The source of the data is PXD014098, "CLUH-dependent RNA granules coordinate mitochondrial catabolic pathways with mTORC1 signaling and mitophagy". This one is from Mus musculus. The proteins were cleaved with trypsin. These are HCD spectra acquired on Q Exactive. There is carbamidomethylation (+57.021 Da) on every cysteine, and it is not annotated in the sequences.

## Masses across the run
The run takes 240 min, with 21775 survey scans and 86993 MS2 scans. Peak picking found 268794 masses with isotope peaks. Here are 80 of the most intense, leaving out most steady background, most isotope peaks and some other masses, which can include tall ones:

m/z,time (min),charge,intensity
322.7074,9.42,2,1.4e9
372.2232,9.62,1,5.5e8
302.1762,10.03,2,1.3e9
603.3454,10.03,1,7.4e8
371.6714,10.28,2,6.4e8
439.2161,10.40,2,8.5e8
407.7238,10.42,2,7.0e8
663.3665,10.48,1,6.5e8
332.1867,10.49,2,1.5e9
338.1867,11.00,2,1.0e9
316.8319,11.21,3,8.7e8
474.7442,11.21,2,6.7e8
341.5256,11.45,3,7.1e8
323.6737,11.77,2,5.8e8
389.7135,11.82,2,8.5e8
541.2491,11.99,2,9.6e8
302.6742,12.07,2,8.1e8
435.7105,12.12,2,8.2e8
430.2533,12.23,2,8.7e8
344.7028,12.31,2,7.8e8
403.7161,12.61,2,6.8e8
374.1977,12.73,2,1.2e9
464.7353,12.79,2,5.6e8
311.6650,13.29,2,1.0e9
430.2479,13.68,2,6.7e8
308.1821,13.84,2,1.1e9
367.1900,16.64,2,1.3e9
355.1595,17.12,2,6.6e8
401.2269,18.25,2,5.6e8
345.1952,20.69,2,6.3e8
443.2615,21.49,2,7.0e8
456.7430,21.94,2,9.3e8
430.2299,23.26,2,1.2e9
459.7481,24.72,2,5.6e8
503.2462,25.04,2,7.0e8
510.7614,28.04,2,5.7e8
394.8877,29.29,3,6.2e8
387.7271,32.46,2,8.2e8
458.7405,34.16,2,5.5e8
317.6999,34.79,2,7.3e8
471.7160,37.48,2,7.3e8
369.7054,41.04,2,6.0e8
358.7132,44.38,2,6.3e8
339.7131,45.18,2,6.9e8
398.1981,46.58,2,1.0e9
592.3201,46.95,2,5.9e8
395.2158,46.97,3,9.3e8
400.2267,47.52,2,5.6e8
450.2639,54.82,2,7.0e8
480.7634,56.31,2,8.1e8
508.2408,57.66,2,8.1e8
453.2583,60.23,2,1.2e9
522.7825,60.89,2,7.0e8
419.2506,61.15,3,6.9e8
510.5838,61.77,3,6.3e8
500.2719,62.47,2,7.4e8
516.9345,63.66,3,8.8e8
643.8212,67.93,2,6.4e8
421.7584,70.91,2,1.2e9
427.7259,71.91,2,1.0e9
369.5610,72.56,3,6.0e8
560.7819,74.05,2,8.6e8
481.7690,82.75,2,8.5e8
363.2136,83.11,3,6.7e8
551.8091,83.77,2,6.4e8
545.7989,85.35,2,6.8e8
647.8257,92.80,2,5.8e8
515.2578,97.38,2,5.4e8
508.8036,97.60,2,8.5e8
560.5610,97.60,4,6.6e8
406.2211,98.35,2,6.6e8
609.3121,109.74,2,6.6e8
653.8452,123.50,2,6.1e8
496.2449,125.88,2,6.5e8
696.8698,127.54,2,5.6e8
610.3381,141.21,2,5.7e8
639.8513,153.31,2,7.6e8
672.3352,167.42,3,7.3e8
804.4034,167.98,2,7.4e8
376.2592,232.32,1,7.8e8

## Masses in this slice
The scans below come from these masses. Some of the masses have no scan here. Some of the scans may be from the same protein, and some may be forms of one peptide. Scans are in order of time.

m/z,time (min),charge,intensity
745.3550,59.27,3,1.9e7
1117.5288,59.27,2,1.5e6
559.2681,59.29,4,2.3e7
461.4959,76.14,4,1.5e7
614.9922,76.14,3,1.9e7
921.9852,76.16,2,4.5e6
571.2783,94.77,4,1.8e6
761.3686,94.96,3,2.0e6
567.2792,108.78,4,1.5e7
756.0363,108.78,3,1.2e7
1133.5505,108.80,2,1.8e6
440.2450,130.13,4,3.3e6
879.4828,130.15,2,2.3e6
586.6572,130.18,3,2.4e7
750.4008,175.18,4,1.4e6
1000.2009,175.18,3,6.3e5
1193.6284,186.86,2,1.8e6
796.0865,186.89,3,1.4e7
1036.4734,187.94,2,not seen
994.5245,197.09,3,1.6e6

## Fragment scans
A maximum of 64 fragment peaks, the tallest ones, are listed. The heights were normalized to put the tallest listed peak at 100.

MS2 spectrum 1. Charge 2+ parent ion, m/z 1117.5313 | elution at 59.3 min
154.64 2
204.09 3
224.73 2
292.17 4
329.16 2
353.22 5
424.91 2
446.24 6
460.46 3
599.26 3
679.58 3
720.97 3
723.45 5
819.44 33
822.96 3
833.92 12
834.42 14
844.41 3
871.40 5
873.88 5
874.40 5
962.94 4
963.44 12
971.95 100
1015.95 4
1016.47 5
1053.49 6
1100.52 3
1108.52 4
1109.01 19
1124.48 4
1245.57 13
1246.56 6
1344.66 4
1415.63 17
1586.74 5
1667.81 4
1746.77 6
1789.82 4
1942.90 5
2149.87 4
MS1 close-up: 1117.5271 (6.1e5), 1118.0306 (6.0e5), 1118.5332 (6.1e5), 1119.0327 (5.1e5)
Matched peaks: 292.17 b(2) | 446.24 y(4) | 599.26 internal PVCNQ | 819.44 y(7) | 873.88 y(14)++ | 962.94 y(16)-H2O++ | 963.44 y(16)-NH3++ | 971.95 y(16)++ | 1015.95 b(16)++ | 1100.52 b(9)-H2O | 1108.52 prec-H2O++ | 1109.01 prec-NH3++ | 1245.57 y(10) | 1344.66 y(11) | 1415.63 b(11) | 1586.74 y(13) | 1746.77 y(14) | 1942.90 y(16)
Candidate peptides:
#1 YKPVCNQVECHPYLNQGK: probable, 90%
Source protein: Estradiol 17 beta-dehydrogenase 5 (Akr1c6, P70694)

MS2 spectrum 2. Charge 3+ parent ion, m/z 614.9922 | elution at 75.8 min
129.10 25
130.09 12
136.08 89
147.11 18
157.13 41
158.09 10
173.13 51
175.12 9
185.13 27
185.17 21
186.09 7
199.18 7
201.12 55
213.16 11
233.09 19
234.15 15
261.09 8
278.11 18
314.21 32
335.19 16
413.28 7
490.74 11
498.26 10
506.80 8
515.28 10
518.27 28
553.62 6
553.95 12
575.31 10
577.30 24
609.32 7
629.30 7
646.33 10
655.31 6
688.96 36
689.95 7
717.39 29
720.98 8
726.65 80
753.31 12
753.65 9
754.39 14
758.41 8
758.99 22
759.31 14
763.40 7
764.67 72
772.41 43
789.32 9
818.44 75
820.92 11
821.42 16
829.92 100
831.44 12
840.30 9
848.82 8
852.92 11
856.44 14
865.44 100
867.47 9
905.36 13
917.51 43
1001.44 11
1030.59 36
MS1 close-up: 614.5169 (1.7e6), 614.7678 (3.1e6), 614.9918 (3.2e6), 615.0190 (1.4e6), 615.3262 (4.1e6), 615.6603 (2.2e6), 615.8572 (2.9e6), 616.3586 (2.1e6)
Matched peaks: 129.10 y(1)-H2O | 130.09 y(1)-NH3 | 136.08 Imm-Y | 147.11 y(1) | 157.13 a(2) | 185.13 b(2) | 234.15 y(2) | 335.19 y(3) | 498.26 y(4) | 515.28 y(13)+++ | 553.62 y(14)+++ | 553.95 y(14)+++ isotope | 577.30 y(15)+++ | 609.32 prec-NH3+++ | 758.41 y(6) | 763.40 y(13)-H2O++ | 772.41 y(13)++ | 820.92 y(14)-H2O++ | 821.42 y(14)-NH3++ | 829.92 y(14)++ | 856.44 y(15)-H2O++ | 865.44 y(15)++
Candidate peptides:
#1 IADGTVKREDIFYTSK: secure, 99%
Source protein: Estradiol 17 beta-dehydrogenase 5 (Akr1c6, P70694)
Probably mixed in: TVIVTGANTGIGK (2+), giving 201.12 b(2) | 314.21 b(3) | 413.28 b(4) | 717.39 y(8) | 818.44 y(9) | 917.51 y(10) | 1030.59 y(11)

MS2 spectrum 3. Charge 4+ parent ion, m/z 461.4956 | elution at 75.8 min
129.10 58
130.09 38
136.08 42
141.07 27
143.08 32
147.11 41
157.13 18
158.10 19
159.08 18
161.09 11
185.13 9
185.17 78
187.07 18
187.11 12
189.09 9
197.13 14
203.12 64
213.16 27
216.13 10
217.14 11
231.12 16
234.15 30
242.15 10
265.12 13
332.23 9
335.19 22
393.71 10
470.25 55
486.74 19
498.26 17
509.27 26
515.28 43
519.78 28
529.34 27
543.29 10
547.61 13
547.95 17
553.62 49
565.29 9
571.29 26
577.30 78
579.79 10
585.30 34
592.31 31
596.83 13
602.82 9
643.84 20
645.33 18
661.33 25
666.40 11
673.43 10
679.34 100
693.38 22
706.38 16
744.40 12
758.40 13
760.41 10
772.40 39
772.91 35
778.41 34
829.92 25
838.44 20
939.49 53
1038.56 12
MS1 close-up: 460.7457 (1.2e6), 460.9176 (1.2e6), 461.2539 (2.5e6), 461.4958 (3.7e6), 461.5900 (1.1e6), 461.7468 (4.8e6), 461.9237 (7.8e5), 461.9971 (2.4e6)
The same neutral mass as scan 2, in a different charge state and at about the same time. Shared peaks include that scan's y(2), y(3), y(4), y(6), y(13)+++, y(14)++, y(14)+++ and y(15)+++.
Matched peaks: 129.10 y(1)-H2O | 130.09 y(1)-NH3 | 136.08 Imm-Y | 147.11 y(1) | 157.13 a(2) | 185.13 b(2) | 216.13 y(2)-H2O | 234.15 y(2) | 335.19 y(3) | 498.26 y(4) | 515.28 y(13)+++ | 543.29 b(10)++ | 553.62 y(14)+++ | 577.30 y(15)+++ | 579.79 y(9)++ | 643.84 y(10)++ | 645.33 y(5) | 693.38 y(11)++ | 758.40 y(6) | 829.92 y(14)++
Candidate peptides:
#1 IADGTVKREDIFYTSK: secure, 99%
Source protein: Estradiol 17 beta-dehydrogenase 5 (Akr1c6, P70694)
Probably mixed in: VIMVTGDHPITAK (3+), giving 213.16 b(2) | 666.40 y(6) | 838.44 y(8) | 939.49 y(9) | 1038.56 y(10)

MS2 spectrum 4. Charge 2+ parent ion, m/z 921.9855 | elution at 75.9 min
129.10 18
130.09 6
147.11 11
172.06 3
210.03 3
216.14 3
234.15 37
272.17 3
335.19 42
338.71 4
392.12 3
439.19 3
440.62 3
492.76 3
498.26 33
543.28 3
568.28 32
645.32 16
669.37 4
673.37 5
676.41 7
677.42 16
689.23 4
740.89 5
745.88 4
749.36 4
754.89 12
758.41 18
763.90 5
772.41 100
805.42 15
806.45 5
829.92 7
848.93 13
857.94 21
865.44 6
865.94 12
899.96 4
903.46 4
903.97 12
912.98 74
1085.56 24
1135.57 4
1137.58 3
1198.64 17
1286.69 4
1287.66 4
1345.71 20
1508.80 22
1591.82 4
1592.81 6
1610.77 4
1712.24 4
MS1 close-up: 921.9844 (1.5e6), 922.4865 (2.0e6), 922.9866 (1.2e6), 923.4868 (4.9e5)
Same neutral mass as scan 2, in a different charge state and at about the same time. The peaks in common include scan 2's y(1), y(2), y(3), y(4), y(6), y(13)++, y(14)++ and y(15)++.
Matched peaks: 129.10 y(1)-H2O | 130.09 y(1)-NH3 | 147.11 y(1) | 216.14 y(2)-H2O | 234.15 y(2) | 335.19 y(3) | 498.26 y(4) | 543.28 b(10)++ | 645.32 y(5) | 673.37 b(12)++ | 745.88 b(13)-H2O++ | 754.89 b(13)++ | 758.41 y(6) | 763.90 y(13)-NH3++ | 772.41 y(13)++ | 805.42 b(14)++ | 829.92 y(14)++ | 848.93 b(15)++ | 865.44 y(15)++ | 865.94 y(15)++ isotope | 912.98 prec-H2O++ | 1085.56 b(10) | 1198.64 b(11) | 1286.69 y(10) | 1345.71 b(12) | 1508.80 b(13) | 1591.82 b(14)-H2O | 1592.81 b(14)-NH3
Candidate peptides:
#1 IADGTVKREDIFYTSK: secure, 99%
Source protein: Estradiol 17 beta-dehydrogenase 5 (Akr1c6, P70694)

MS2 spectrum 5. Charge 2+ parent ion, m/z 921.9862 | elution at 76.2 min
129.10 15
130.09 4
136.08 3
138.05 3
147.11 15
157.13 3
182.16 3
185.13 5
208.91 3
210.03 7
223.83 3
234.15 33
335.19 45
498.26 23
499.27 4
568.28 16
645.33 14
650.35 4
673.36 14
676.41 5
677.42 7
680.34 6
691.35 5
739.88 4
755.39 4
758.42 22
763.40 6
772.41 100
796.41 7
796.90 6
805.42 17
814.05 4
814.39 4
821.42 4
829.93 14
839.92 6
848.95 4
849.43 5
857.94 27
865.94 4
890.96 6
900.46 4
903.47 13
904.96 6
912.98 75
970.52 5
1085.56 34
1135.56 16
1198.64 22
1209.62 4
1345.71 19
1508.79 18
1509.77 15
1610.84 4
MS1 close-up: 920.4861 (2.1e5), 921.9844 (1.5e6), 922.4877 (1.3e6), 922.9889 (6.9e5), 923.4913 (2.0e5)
The same precursor as scan 4 and at about the same time. Recurring here: scan 4's y(1), y(2), y(3), y(4), y(5), y(6), y(13)++ and y(14)++.
Matched peaks: 129.10 y(1)-H2O | 130.09 y(1)-NH3 | 136.08 Imm-Y | 147.11 y(1) | 157.13 a(2) | 185.13 b(2) | 234.15 y(2) | 335.19 y(3) | 498.26 y(4) | 645.33 y(5) | 673.36 b(12)++ | 758.42 y(6) | 763.40 y(13)-H2O++ | 772.41 y(13)++ | 796.41 b(14)-H2O++ | 796.90 b(14)-NH3++ | 805.42 b(14)++ | 821.42 y(14)-NH3++ | 829.93 y(14)++ | 839.92 b(15)-H2O++ | 848.95 b(15)++ | 912.98 prec-H2O++ | 970.52 b(9) | 1085.56 b(10) | 1198.64 b(11) | 1345.71 b(12) | 1508.79 b(13)
Candidate peptides:
#1 IADGTVKREDIFYTSK: secure, 99%
Source protein: Estradiol 17 beta-dehydrogenase 5 (Akr1c6, P70694)

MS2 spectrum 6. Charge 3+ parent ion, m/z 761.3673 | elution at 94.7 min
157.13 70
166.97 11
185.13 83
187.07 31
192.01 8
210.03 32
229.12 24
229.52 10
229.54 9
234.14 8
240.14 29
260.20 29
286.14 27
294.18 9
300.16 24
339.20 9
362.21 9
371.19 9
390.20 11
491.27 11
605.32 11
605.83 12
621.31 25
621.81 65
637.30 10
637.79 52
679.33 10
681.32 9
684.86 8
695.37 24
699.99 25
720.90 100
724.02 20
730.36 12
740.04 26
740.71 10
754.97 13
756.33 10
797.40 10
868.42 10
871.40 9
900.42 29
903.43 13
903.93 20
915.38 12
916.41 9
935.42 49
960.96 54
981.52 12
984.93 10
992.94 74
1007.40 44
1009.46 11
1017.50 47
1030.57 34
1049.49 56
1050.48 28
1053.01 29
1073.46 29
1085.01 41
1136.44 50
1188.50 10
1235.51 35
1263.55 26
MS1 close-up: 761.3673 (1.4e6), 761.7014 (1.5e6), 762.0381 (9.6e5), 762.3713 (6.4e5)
Matched peaks: 157.13 a(2) | 185.13 b(2) | 300.16 internal AID | 371.19 internal AIDA | 390.20 y(3) | 491.27 b(9)++ | 605.32 b(11)++ | 605.83 b(11)++ isotope | 681.32 y(5) | 699.99 y(18)+++ | 740.04 prec-CH4SO+++ | 871.40 y(14)++ | 903.43 y(16)-CH4SO++ | 903.93 y(16)-CH4SO++ isotope | 915.38 y(7) | 935.42 y(16)++ | 981.52 b(9) | 992.94 y(17)++ | 1009.46 y(9)-CH4SO | 1049.49 y(18)++ | 1053.01 y(19)-CH4SO++ | 1073.46 y(9) | 1085.01 y(19)++ | 1188.50 y(10)
Candidate peptides:
#1 IAIDAGFRHIDSASM[Oxidation]YQNEK: secure, 99%
Source protein: Estradiol 17 beta-dehydrogenase 5 (Akr1c6, P70694)

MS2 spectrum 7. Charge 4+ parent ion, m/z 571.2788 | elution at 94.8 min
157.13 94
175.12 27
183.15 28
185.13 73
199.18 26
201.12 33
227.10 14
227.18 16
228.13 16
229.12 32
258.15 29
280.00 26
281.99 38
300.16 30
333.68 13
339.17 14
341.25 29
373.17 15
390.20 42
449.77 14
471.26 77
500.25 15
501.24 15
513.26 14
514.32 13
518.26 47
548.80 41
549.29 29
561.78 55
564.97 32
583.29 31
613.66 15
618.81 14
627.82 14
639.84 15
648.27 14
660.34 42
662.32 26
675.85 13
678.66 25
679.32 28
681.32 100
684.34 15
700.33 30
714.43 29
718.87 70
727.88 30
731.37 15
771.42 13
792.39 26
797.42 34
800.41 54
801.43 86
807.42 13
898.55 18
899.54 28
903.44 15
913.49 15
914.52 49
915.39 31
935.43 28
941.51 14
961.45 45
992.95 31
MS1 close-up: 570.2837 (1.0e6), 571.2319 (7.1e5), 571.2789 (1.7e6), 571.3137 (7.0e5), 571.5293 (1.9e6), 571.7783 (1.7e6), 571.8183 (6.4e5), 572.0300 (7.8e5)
Same neutral mass as scan 6, at another charge and at about the same time. Shared peaks include that scan's b(2), y(3), y(5), y(7), y(16)++ and y(17)++.
Matched peaks: 157.13 a(2) | 185.13 b(2) | 258.15 y(2)-H2O | 300.16 internal AID | 373.17 y(3)-NH3 | 390.20 y(3) | 500.25 y(4)-H2O | 501.24 y(4)-NH3 | 518.26 y(4) | 639.84 b(12)-H2O++ | 681.32 y(5) | 718.87 b(14)-H2O++ | 727.88 b(14)++ | 792.39 b(15)-H2O++ | 903.44 y(16)-CH4SO++ | 915.39 y(7) | 935.43 y(16)++ | 992.95 y(17)++
Candidate peptides:
#1 IAIDAGFRHIDSASM[Oxidation]YQNEK: probable, 90%
Source protein: Estradiol 17 beta-dehydrogenase 5 (Akr1c6, P70694)

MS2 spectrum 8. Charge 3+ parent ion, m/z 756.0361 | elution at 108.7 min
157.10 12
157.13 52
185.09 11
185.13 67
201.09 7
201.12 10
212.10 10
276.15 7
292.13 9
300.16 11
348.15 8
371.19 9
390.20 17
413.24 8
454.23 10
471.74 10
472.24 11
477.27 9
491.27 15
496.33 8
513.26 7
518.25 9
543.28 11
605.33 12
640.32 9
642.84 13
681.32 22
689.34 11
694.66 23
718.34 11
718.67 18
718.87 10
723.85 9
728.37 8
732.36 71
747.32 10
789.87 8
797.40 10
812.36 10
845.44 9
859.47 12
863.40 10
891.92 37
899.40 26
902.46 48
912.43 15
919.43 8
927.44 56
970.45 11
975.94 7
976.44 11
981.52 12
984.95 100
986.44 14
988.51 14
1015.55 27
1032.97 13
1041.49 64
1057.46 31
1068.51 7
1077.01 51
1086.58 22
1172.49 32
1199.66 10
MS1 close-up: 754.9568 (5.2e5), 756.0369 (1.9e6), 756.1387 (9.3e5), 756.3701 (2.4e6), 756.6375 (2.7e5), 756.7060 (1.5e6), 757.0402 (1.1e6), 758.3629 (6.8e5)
Compared with scan 6, the neutral mass is about 15.99 Da lighter. Recurring here: scan 6's b(2), b(9), b(9)++, b(11)++, y(3) and y(5). Shifted by that mass, divided by the ion's charge: scan 6's y(7) to 899.40, y(9) to 1057.46, y(10) to 1172.49, y(14)++ to 863.40, y(16)++ to 927.44.
Matched peaks: 157.13 a(2) | 185.13 b(2) | 276.15 y(2) | 292.13 internal YQ | 300.16 internal AID | 371.19 internal AIDA | 390.20 y(3) | 413.24 b(4) | 491.27 b(9)++ | 518.25 y(4) | 605.33 b(11)++ | 640.32 b(12)-NH3++ | 681.32 y(5) | 694.66 y(18)+++ | 718.34 y(19)+++ | 718.67 y(19)+++ isotope | 718.87 b(14)-H2O++ | 789.87 y(13)++ | 812.36 y(6) | 863.40 y(14)++ | 891.92 y(15)++ | 899.40 y(7) | 927.44 y(16)++ | 970.45 y(8) | 975.94 y(17)-H2O++ | 976.44 y(17)-NH3++ | 981.52 b(9) | 984.95 y(17)++ | 1032.97 y(18)-NH3++ | 1041.49 y(18)++ | 1057.46 y(9) | 1068.51 y(19)-NH3++ | 1077.01 y(19)++ | 1172.49 y(10)
Candidate peptides:
#1 IAIDAGFRHIDSASMYQNEK: secure, 99%
Source protein: Estradiol 17 beta-dehydrogenase 5 (Akr1c6, P70694)

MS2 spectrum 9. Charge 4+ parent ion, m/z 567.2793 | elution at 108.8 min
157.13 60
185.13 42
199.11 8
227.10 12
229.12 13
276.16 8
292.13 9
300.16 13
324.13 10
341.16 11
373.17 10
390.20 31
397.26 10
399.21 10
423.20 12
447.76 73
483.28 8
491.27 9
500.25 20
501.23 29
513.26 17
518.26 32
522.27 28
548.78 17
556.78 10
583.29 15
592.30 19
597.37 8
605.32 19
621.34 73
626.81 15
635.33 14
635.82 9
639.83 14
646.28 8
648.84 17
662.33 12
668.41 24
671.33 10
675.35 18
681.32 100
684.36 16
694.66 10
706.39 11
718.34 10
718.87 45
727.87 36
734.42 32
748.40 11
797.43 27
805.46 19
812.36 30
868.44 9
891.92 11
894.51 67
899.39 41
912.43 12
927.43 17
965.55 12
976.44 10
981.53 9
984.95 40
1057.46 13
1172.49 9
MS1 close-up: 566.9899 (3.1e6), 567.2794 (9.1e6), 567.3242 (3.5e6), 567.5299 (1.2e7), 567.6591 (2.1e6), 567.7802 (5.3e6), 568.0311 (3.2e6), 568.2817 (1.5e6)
The same neutral mass as scan 8, at another charge and at about the same time. The peaks in common include that scan's y(7), y(9), y(10), y(15)++, y(16)++, y(17)++, y(18)+++ and y(19)+++.
Matched peaks: 157.13 a(2) | 185.13 b(2) | 229.12 internal ID | 276.16 y(2) | 292.13 internal YQ | 300.16 internal AID | 341.16 y(5)++ | 373.17 y(3)-NH3 | 390.20 y(3) | 491.27 b(9)++ | 500.25 y(4)-H2O | 501.23 y(4)-NH3 | 518.26 y(4) | 605.32 b(11)++ | 639.83 b(12)-H2O++ | 648.84 b(12)++ | 675.35 b(13)-H2O++ | 681.32 y(5) | 684.36 b(13)++ | 694.66 y(18)+++ | 718.34 y(19)+++ | 718.87 b(14)-H2O++ | 727.87 b(14)++ | 812.36 y(6) | 891.92 y(15)++ | 899.39 y(7) | 927.43 y(16)++ | 976.44 y(17)-NH3++ | 981.53 b(9) | 984.95 y(17)++ | 1057.46 y(9) | 1172.49 y(10)
Candidate peptides:
#1 IAIDAGFRHIDSASMYQNEK: secure, 99%
Source protein: Estradiol 17 beta-dehydrogenase 5 (Akr1c6, P70694)
Probably mixed in: GHEVVVIAPEASIHIK (3+), giving 324.13 b(3) | 397.26 y(3) | 423.20 b(4) | 522.27 b(5) | 597.37 y(5) | 621.34 b(6) | 668.41 y(6) | 734.42 b(7) | 805.46 b(8) | 894.51 y(8) | 965.55 y(9)

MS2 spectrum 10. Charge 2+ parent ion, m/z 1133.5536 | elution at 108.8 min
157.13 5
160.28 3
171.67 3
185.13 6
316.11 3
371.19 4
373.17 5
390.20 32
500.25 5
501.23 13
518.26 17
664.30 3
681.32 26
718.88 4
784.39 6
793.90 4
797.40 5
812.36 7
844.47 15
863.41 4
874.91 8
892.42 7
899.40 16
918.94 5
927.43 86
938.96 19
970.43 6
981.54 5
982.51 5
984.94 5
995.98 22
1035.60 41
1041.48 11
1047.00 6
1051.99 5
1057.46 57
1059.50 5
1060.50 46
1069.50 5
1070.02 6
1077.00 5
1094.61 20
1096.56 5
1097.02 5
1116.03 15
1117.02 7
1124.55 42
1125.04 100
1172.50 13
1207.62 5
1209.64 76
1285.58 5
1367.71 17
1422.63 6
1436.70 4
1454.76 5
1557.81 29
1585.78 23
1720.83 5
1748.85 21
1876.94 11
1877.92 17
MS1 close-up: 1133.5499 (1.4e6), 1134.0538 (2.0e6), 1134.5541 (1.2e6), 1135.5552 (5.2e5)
The same neutral mass as scan 9, in a different charge state and at about the same time. Shared peaks include that scan's y(4), y(5), y(6), y(7), y(9), y(10), y(16)++ and y(17)++.
Matched peaks: 157.13 a(2) | 185.13 b(2) | 371.19 internal AIDA | 373.17 y(3)-NH3 | 390.20 y(3) | 500.25 y(4)-H2O | 501.23 y(4)-NH3 | 518.26 y(4) | 664.30 y(5)-NH3 | 681.32 y(5) | 718.88 b(14)-H2O++ | 784.39 b(15)-H2O++ | 812.36 y(6) | 844.47 b(8) | 863.41 y(14)++ | 899.40 y(7) | 927.43 y(16)++ | 938.96 b(17)++ | 970.43 y(8) | 984.94 y(17)++ | 995.98 b(18)++ | 1041.48 y(18)++ | 1051.99 b(19)-NH3++ | 1057.46 y(9) | 1060.50 b(19)++ | 1077.00 y(19)++ | 1094.61 b(10) | 1124.55 prec-H2O++ | 1125.04 prec-NH3++ | 1172.50 y(10) | 1209.64 b(11) | 1285.58 y(11) | 1367.71 b(13) | 1422.63 y(12) | 1454.76 b(14) | 1585.78 b(15) | 1748.85 b(16)
Candidate peptides:
#1 IAIDAGFRHIDSASMYQNEK: secure, 99%
Source protein: Estradiol 17 beta-dehydrogenase 5 (Akr1c6, P70694)

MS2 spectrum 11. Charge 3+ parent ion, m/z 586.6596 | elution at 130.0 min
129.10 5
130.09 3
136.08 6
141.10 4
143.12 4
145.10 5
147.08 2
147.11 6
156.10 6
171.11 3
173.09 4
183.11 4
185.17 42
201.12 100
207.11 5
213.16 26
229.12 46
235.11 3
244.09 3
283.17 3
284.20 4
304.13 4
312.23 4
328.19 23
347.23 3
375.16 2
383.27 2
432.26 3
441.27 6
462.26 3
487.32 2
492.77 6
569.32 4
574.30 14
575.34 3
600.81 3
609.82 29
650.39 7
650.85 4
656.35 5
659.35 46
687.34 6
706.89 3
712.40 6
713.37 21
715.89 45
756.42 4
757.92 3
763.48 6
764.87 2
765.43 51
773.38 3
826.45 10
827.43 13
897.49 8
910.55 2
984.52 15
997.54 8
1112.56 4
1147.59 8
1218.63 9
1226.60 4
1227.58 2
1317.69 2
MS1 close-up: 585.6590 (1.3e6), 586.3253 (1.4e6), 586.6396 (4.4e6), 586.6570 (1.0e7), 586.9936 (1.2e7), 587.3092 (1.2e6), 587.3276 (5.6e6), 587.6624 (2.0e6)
Matched peaks: 129.10 y(1)-H2O | 130.09 y(1)-NH3 | 136.08 Imm-Y | 143.12 internal VA-CO | 147.11 y(1) | 171.11 internal VA | 185.17 internal IV-CO | 201.12 a(2) | 207.11 internal AY-CO | 213.16 internal IV | 229.12 b(2) | 235.11 internal AY | 284.20 internal LVA | 312.23 internal VLV | 328.19 b(3) | 383.27 internal VLVA | 432.26 y(3) | 441.27 b(4) | 492.77 y(9)++ | 569.32 y(4) | 574.30 y(10)++ | 600.81 y(11)-H2O++ | 609.82 y(11)++ | 656.35 y(5) | 659.35 y(12)++ | 706.89 y(13)-H2O++ | 713.37 y(6) | 715.89 y(13)++ | 756.42 b(7)-H2O | 765.43 y(14)++ | 826.45 y(7) | 897.49 y(8) | 984.52 y(9) | 1147.59 y(10) | 1218.63 y(11) | 1317.69 y(12)
Candidate peptides:
#1 DIVLVAYSALGSHREK: secure, 99%
Source protein: Estradiol 17 beta-dehydrogenase 5 (Akr1c6, P70694)

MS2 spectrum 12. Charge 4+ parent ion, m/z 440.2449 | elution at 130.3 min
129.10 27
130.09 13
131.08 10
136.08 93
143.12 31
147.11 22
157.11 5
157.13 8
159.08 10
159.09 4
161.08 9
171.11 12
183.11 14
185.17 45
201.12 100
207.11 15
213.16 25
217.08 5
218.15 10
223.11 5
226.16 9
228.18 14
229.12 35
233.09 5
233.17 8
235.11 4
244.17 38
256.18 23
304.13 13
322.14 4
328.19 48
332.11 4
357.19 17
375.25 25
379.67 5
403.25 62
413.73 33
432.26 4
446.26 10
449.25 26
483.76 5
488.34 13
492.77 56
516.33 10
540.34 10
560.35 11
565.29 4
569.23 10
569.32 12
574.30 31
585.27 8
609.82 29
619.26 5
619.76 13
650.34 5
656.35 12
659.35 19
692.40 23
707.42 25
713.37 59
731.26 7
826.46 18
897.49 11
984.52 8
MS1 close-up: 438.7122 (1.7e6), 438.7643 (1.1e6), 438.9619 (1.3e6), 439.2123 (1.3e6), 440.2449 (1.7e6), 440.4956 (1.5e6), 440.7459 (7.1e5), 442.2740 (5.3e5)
Same neutral mass as scan 11, at another charge and at about the same time. The peaks in common include scan 11's y(6), y(7), y(8), y(9), y(9)++, y(10)++, y(11)++ and y(12)++.
Matched peaks: 129.10 y(1)-H2O | 130.09 y(1)-NH3 | 131.08 internal SA-CO | 136.08 Imm-Y | 143.12 internal VA-CO | 147.11 y(1) | 159.08 internal SA | 171.11 internal VA | 185.17 internal IV-CO | 201.12 a(2) | 207.11 internal AY-CO | 213.16 internal IV | 229.12 b(2) | 235.11 internal AY | 304.13 internal AYS-H2O | 322.14 internal AYS | 328.19 b(3) | 357.19 y(6)++ | 413.73 y(7)++ | 432.26 y(3) | 449.25 y(8)++ | 483.76 y(9)-H2O++ | 492.77 y(9)++ | 540.34 b(5) | 565.29 y(10)-H2O++ | 569.32 y(4) | 574.30 y(10)++ | 609.82 y(11)++ | 650.34 y(12)-H2O++ | 656.35 y(5) | 659.35 y(12)++ | 713.37 y(6) | 826.46 y(7) | 897.49 y(8) | 984.52 y(9)
Candidate peptides:
#1 DIVLVAYSALGSHREK: secure, 99%
Source protein: Estradiol 17 beta-dehydrogenase 5 (Akr1c6, P70694)

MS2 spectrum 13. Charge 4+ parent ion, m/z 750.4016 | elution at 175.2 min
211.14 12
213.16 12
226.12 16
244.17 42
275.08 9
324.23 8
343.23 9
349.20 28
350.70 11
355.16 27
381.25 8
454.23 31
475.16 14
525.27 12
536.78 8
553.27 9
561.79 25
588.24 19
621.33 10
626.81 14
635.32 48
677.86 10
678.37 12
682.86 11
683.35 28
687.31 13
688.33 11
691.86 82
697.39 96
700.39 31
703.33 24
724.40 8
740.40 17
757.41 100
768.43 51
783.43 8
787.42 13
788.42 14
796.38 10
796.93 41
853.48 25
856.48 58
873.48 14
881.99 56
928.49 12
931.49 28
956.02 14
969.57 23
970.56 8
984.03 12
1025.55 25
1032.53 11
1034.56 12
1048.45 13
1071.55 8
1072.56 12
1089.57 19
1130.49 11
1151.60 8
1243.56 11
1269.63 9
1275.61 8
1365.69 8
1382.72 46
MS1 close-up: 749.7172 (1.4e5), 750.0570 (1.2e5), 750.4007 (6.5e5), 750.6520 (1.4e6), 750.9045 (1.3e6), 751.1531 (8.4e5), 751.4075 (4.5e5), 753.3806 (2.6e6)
Matched peaks: 211.14 internal IP | 226.12 internal PQ | 244.17 y(2) | 324.23 internal IPI | 343.23 y(3) | 349.20 y(6)++ | 355.16 internal PQE | 381.25 internal PILG | 454.23 internal PQEV | 553.27 b(10)-NH3++ | 561.79 b(10)++ | 626.81 b(11)-NH3++ | 635.32 b(11)++ | 682.86 b(12)-H2O++ | 683.35 b(12)-NH3++ | 691.86 b(12)++ | 697.39 y(6) | 740.40 b(13)++ | 768.43 y(7) | 788.42 b(14)-NH3++ | 796.93 b(14)++ | 853.48 b(15)++ | 856.48 y(16)-H2O++ | 873.48 b(16)-NH3++ | 881.99 b(16)++ | 928.49 b(8) | 931.49 y(8) | 984.03 b(18)++ | 1025.55 b(19)-H2O++ | 1032.53 y(9) | 1034.56 b(19)++ | 1071.55 y(10)-H2O | 1089.57 y(10) | 1151.60 b(21)++ | 1269.63 b(11) | 1365.69 b(12)-NH3 | 1382.72 b(12)
Candidate peptides:
#1 QQTVRLSDGHFIPILGFGTYAPQEVPK: secure, 99%
Source protein: Estradiol 17 beta-dehydrogenase 5 (Akr1c6, P70694)

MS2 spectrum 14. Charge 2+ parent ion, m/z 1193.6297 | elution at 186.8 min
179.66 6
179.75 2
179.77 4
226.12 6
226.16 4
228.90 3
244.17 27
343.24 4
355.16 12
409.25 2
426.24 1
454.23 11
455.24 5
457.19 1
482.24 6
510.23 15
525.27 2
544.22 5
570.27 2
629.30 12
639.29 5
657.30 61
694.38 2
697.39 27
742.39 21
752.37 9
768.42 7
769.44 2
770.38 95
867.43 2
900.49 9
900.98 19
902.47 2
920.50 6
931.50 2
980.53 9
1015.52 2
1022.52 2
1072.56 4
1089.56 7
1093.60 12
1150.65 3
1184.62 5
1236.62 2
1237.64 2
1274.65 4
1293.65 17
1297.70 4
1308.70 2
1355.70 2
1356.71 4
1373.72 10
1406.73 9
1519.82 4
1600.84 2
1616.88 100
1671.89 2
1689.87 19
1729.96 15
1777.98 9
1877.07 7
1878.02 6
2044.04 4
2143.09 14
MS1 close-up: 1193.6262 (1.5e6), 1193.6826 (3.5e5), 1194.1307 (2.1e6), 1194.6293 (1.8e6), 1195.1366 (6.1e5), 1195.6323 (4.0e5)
Against scan 13, the neutral mass is about 612.33 Da lighter. The peaks in common include that scan's y(2), y(3), y(6), y(7), y(8) and y(10). Shifted by that mass: scan 13's b(11) to 657.30 (b(6) here), b(12) to 770.38 (b(7) here).
Matched peaks: 226.12 internal PQ | 226.16 y(2)-H2O | 244.17 y(2) | 343.24 y(3) | 355.16 b(4)-H2O | 454.23 internal PQEV | 455.24 y(4)-NH3 | 457.19 internal DGHF | 482.24 a(5) | 510.23 b(5) | 629.30 a(6) | 639.29 b(6)-H2O | 657.30 b(6) | 697.39 y(6) | 742.39 a(7) | 752.37 b(7)-H2O | 768.42 y(7) | 770.38 b(7) | 867.43 b(8) | 931.50 y(8) | 980.53 b(9) | 1015.52 y(9)-NH3 | 1022.52 b(19)++ | 1089.56 y(10) | 1093.60 b(10) | 1184.62 prec-H2O++ | 1236.62 y(11) | 1293.65 y(12) | 1297.70 b(12) | 1406.73 y(13) | 1519.82 y(14) | 1600.84 b(15)-H2O | 1616.88 y(15) | 1689.87 b(16) | 1729.96 y(16) | 2044.04 b(19) | 2143.09 b(20)
Candidate peptides:
#1 LSDGHFIPILGFGTYAPQEVPK: secure, 99%
Source protein: Estradiol 17 beta-dehydrogenase 5 (Akr1c6, P70694)

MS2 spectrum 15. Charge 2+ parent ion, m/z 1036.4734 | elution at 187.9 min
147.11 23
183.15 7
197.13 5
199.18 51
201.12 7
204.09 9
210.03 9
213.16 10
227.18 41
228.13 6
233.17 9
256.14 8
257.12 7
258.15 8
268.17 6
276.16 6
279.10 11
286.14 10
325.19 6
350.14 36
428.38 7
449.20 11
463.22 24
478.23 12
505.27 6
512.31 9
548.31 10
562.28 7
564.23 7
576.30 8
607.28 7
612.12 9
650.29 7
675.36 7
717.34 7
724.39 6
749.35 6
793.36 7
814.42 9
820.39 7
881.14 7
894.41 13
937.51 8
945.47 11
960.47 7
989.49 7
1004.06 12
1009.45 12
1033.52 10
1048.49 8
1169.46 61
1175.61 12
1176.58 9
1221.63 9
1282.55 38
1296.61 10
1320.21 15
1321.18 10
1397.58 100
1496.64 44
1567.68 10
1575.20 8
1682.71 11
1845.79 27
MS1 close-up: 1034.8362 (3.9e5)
Matched peaks: 147.11 y(1) | 199.18 a(2) | 227.18 b(2) | 258.15 y(2)-H2O | 276.16 y(2) | 279.10 internal YD | 286.14 internal DAV | 350.14 internal YDA | 449.20 internal YDAV | 463.22 internal IYDA | 478.23 y(4) | 505.27 b(4) | 548.31 a(5) | 576.30 b(5) | 607.28 y(5) | 793.36 y(6) | 894.41 y(7) | 1169.46 y(9) | 1282.55 y(10) | 1397.58 y(11) | 1496.64 y(12) | 1567.68 y(13) | 1682.71 y(14) | 1845.79 y(15)
Candidate peptides:
#1 LIYDAVDICDTWEAMEK: secure, 99%
Source protein: Estradiol 17 beta-dehydrogenase 5 (Akr1c6, P70694)

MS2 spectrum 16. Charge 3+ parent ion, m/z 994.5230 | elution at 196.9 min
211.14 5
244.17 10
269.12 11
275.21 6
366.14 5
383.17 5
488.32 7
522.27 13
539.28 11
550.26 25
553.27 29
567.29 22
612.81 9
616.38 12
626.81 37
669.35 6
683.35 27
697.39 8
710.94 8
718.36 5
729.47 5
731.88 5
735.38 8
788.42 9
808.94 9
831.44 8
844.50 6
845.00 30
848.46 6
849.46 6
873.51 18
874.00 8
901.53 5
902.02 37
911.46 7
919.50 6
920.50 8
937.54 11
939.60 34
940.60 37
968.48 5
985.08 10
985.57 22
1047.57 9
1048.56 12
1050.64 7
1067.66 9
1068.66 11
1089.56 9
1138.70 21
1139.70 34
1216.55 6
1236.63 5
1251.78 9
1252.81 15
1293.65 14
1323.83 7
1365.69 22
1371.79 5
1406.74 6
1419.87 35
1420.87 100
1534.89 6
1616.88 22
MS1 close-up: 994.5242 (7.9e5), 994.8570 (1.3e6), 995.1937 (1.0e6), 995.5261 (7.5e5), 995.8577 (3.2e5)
Compared with scan 13, this peptide measures about 17.03 Da lighter. Recurring here: scan 13's y(2), y(6) and y(10). Moved by the same mass, divided by the ion's charge: that scan's b(8) to 911.46, b(10)++ to 553.27, b(11)++ to 626.81, b(12) to 1365.69, b(12)++ to 683.35.
Matched peaks: 244.17 y(2) | 553.27 b(10)++ | 626.81 b(11)++ | 683.35 b(12)++ | 697.39 y(6) | 731.88 b(13)++ | 788.42 b(14)++ | 808.94 y(15)++ | 911.46 b(8) | 968.48 b(9) | 1089.56 y(10) | 1236.63 y(11) | 1293.65 y(12) | 1365.69 b(12) | 1406.74 y(13) | 1616.88 y(15)
Candidate peptides:
#1 [Gln->pyro-Glu]-QQTVRLSDGHFIPILGFGTYAPQEVPK: probable, 90%
Source protein: Estradiol 17 beta-dehydrogenase 5 (Akr1c6, P70694)

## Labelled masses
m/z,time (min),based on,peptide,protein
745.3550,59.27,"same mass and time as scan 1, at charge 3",YKPVCNQVECHPYLNQGK,Akr1c6
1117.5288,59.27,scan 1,YKPVCNQVECHPYLNQGK,Akr1c6
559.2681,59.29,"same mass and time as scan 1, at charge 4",YKPVCNQVECHPYLNQGK,Akr1c6
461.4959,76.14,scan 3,IADGTVKREDIFYTSK,Akr1c6
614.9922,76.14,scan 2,IADGTVKREDIFYTSK,Akr1c6
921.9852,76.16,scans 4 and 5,IADGTVKREDIFYTSK,Akr1c6
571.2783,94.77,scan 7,IAIDAGFRHIDSASM[Oxidation]YQNEK,Akr1c6
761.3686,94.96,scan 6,IAIDAGFRHIDSASM[Oxidation]YQNEK,Akr1c6
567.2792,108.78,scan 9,IAIDAGFRHIDSASMYQNEK,Akr1c6
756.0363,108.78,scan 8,IAIDAGFRHIDSASMYQNEK,Akr1c6
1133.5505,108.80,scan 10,IAIDAGFRHIDSASMYQNEK,Akr1c6
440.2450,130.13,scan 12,DIVLVAYSALGSHREK,Akr1c6
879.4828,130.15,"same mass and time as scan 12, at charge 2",DIVLVAYSALGSHREK,Akr1c6
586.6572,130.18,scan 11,DIVLVAYSALGSHREK,Akr1c6
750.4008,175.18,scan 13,QQTVRLSDGHFIPILGFGTYAPQEVPK,Akr1c6
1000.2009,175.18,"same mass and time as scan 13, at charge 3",QQTVRLSDGHFIPILGFGTYAPQEVPK,Akr1c6
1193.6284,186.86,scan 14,LSDGHFIPILGFGTYAPQEVPK,Akr1c6
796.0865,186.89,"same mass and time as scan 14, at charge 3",LSDGHFIPILGFGTYAPQEVPK,Akr1c6
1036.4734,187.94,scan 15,LIYDAVDICDTWEAMEK,Akr1c6
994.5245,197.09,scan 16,[Gln->pyro-Glu]-QQTVRLSDGHFIPILGFGTYAPQEVPK,Akr1c6

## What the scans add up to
- Scans 1, 2, 3, 4, 5, 6, 7, 8, 9, 10, 11, 12, 13, 14, 15 and 16: 7 peptides of Estradiol 17 beta-dehydrogenase 5 (Akr1c6, P70694). These scans cover residues 5-31, 40-59, 69-84, 137-153, 184-201 and 210-225 of its 323 residues.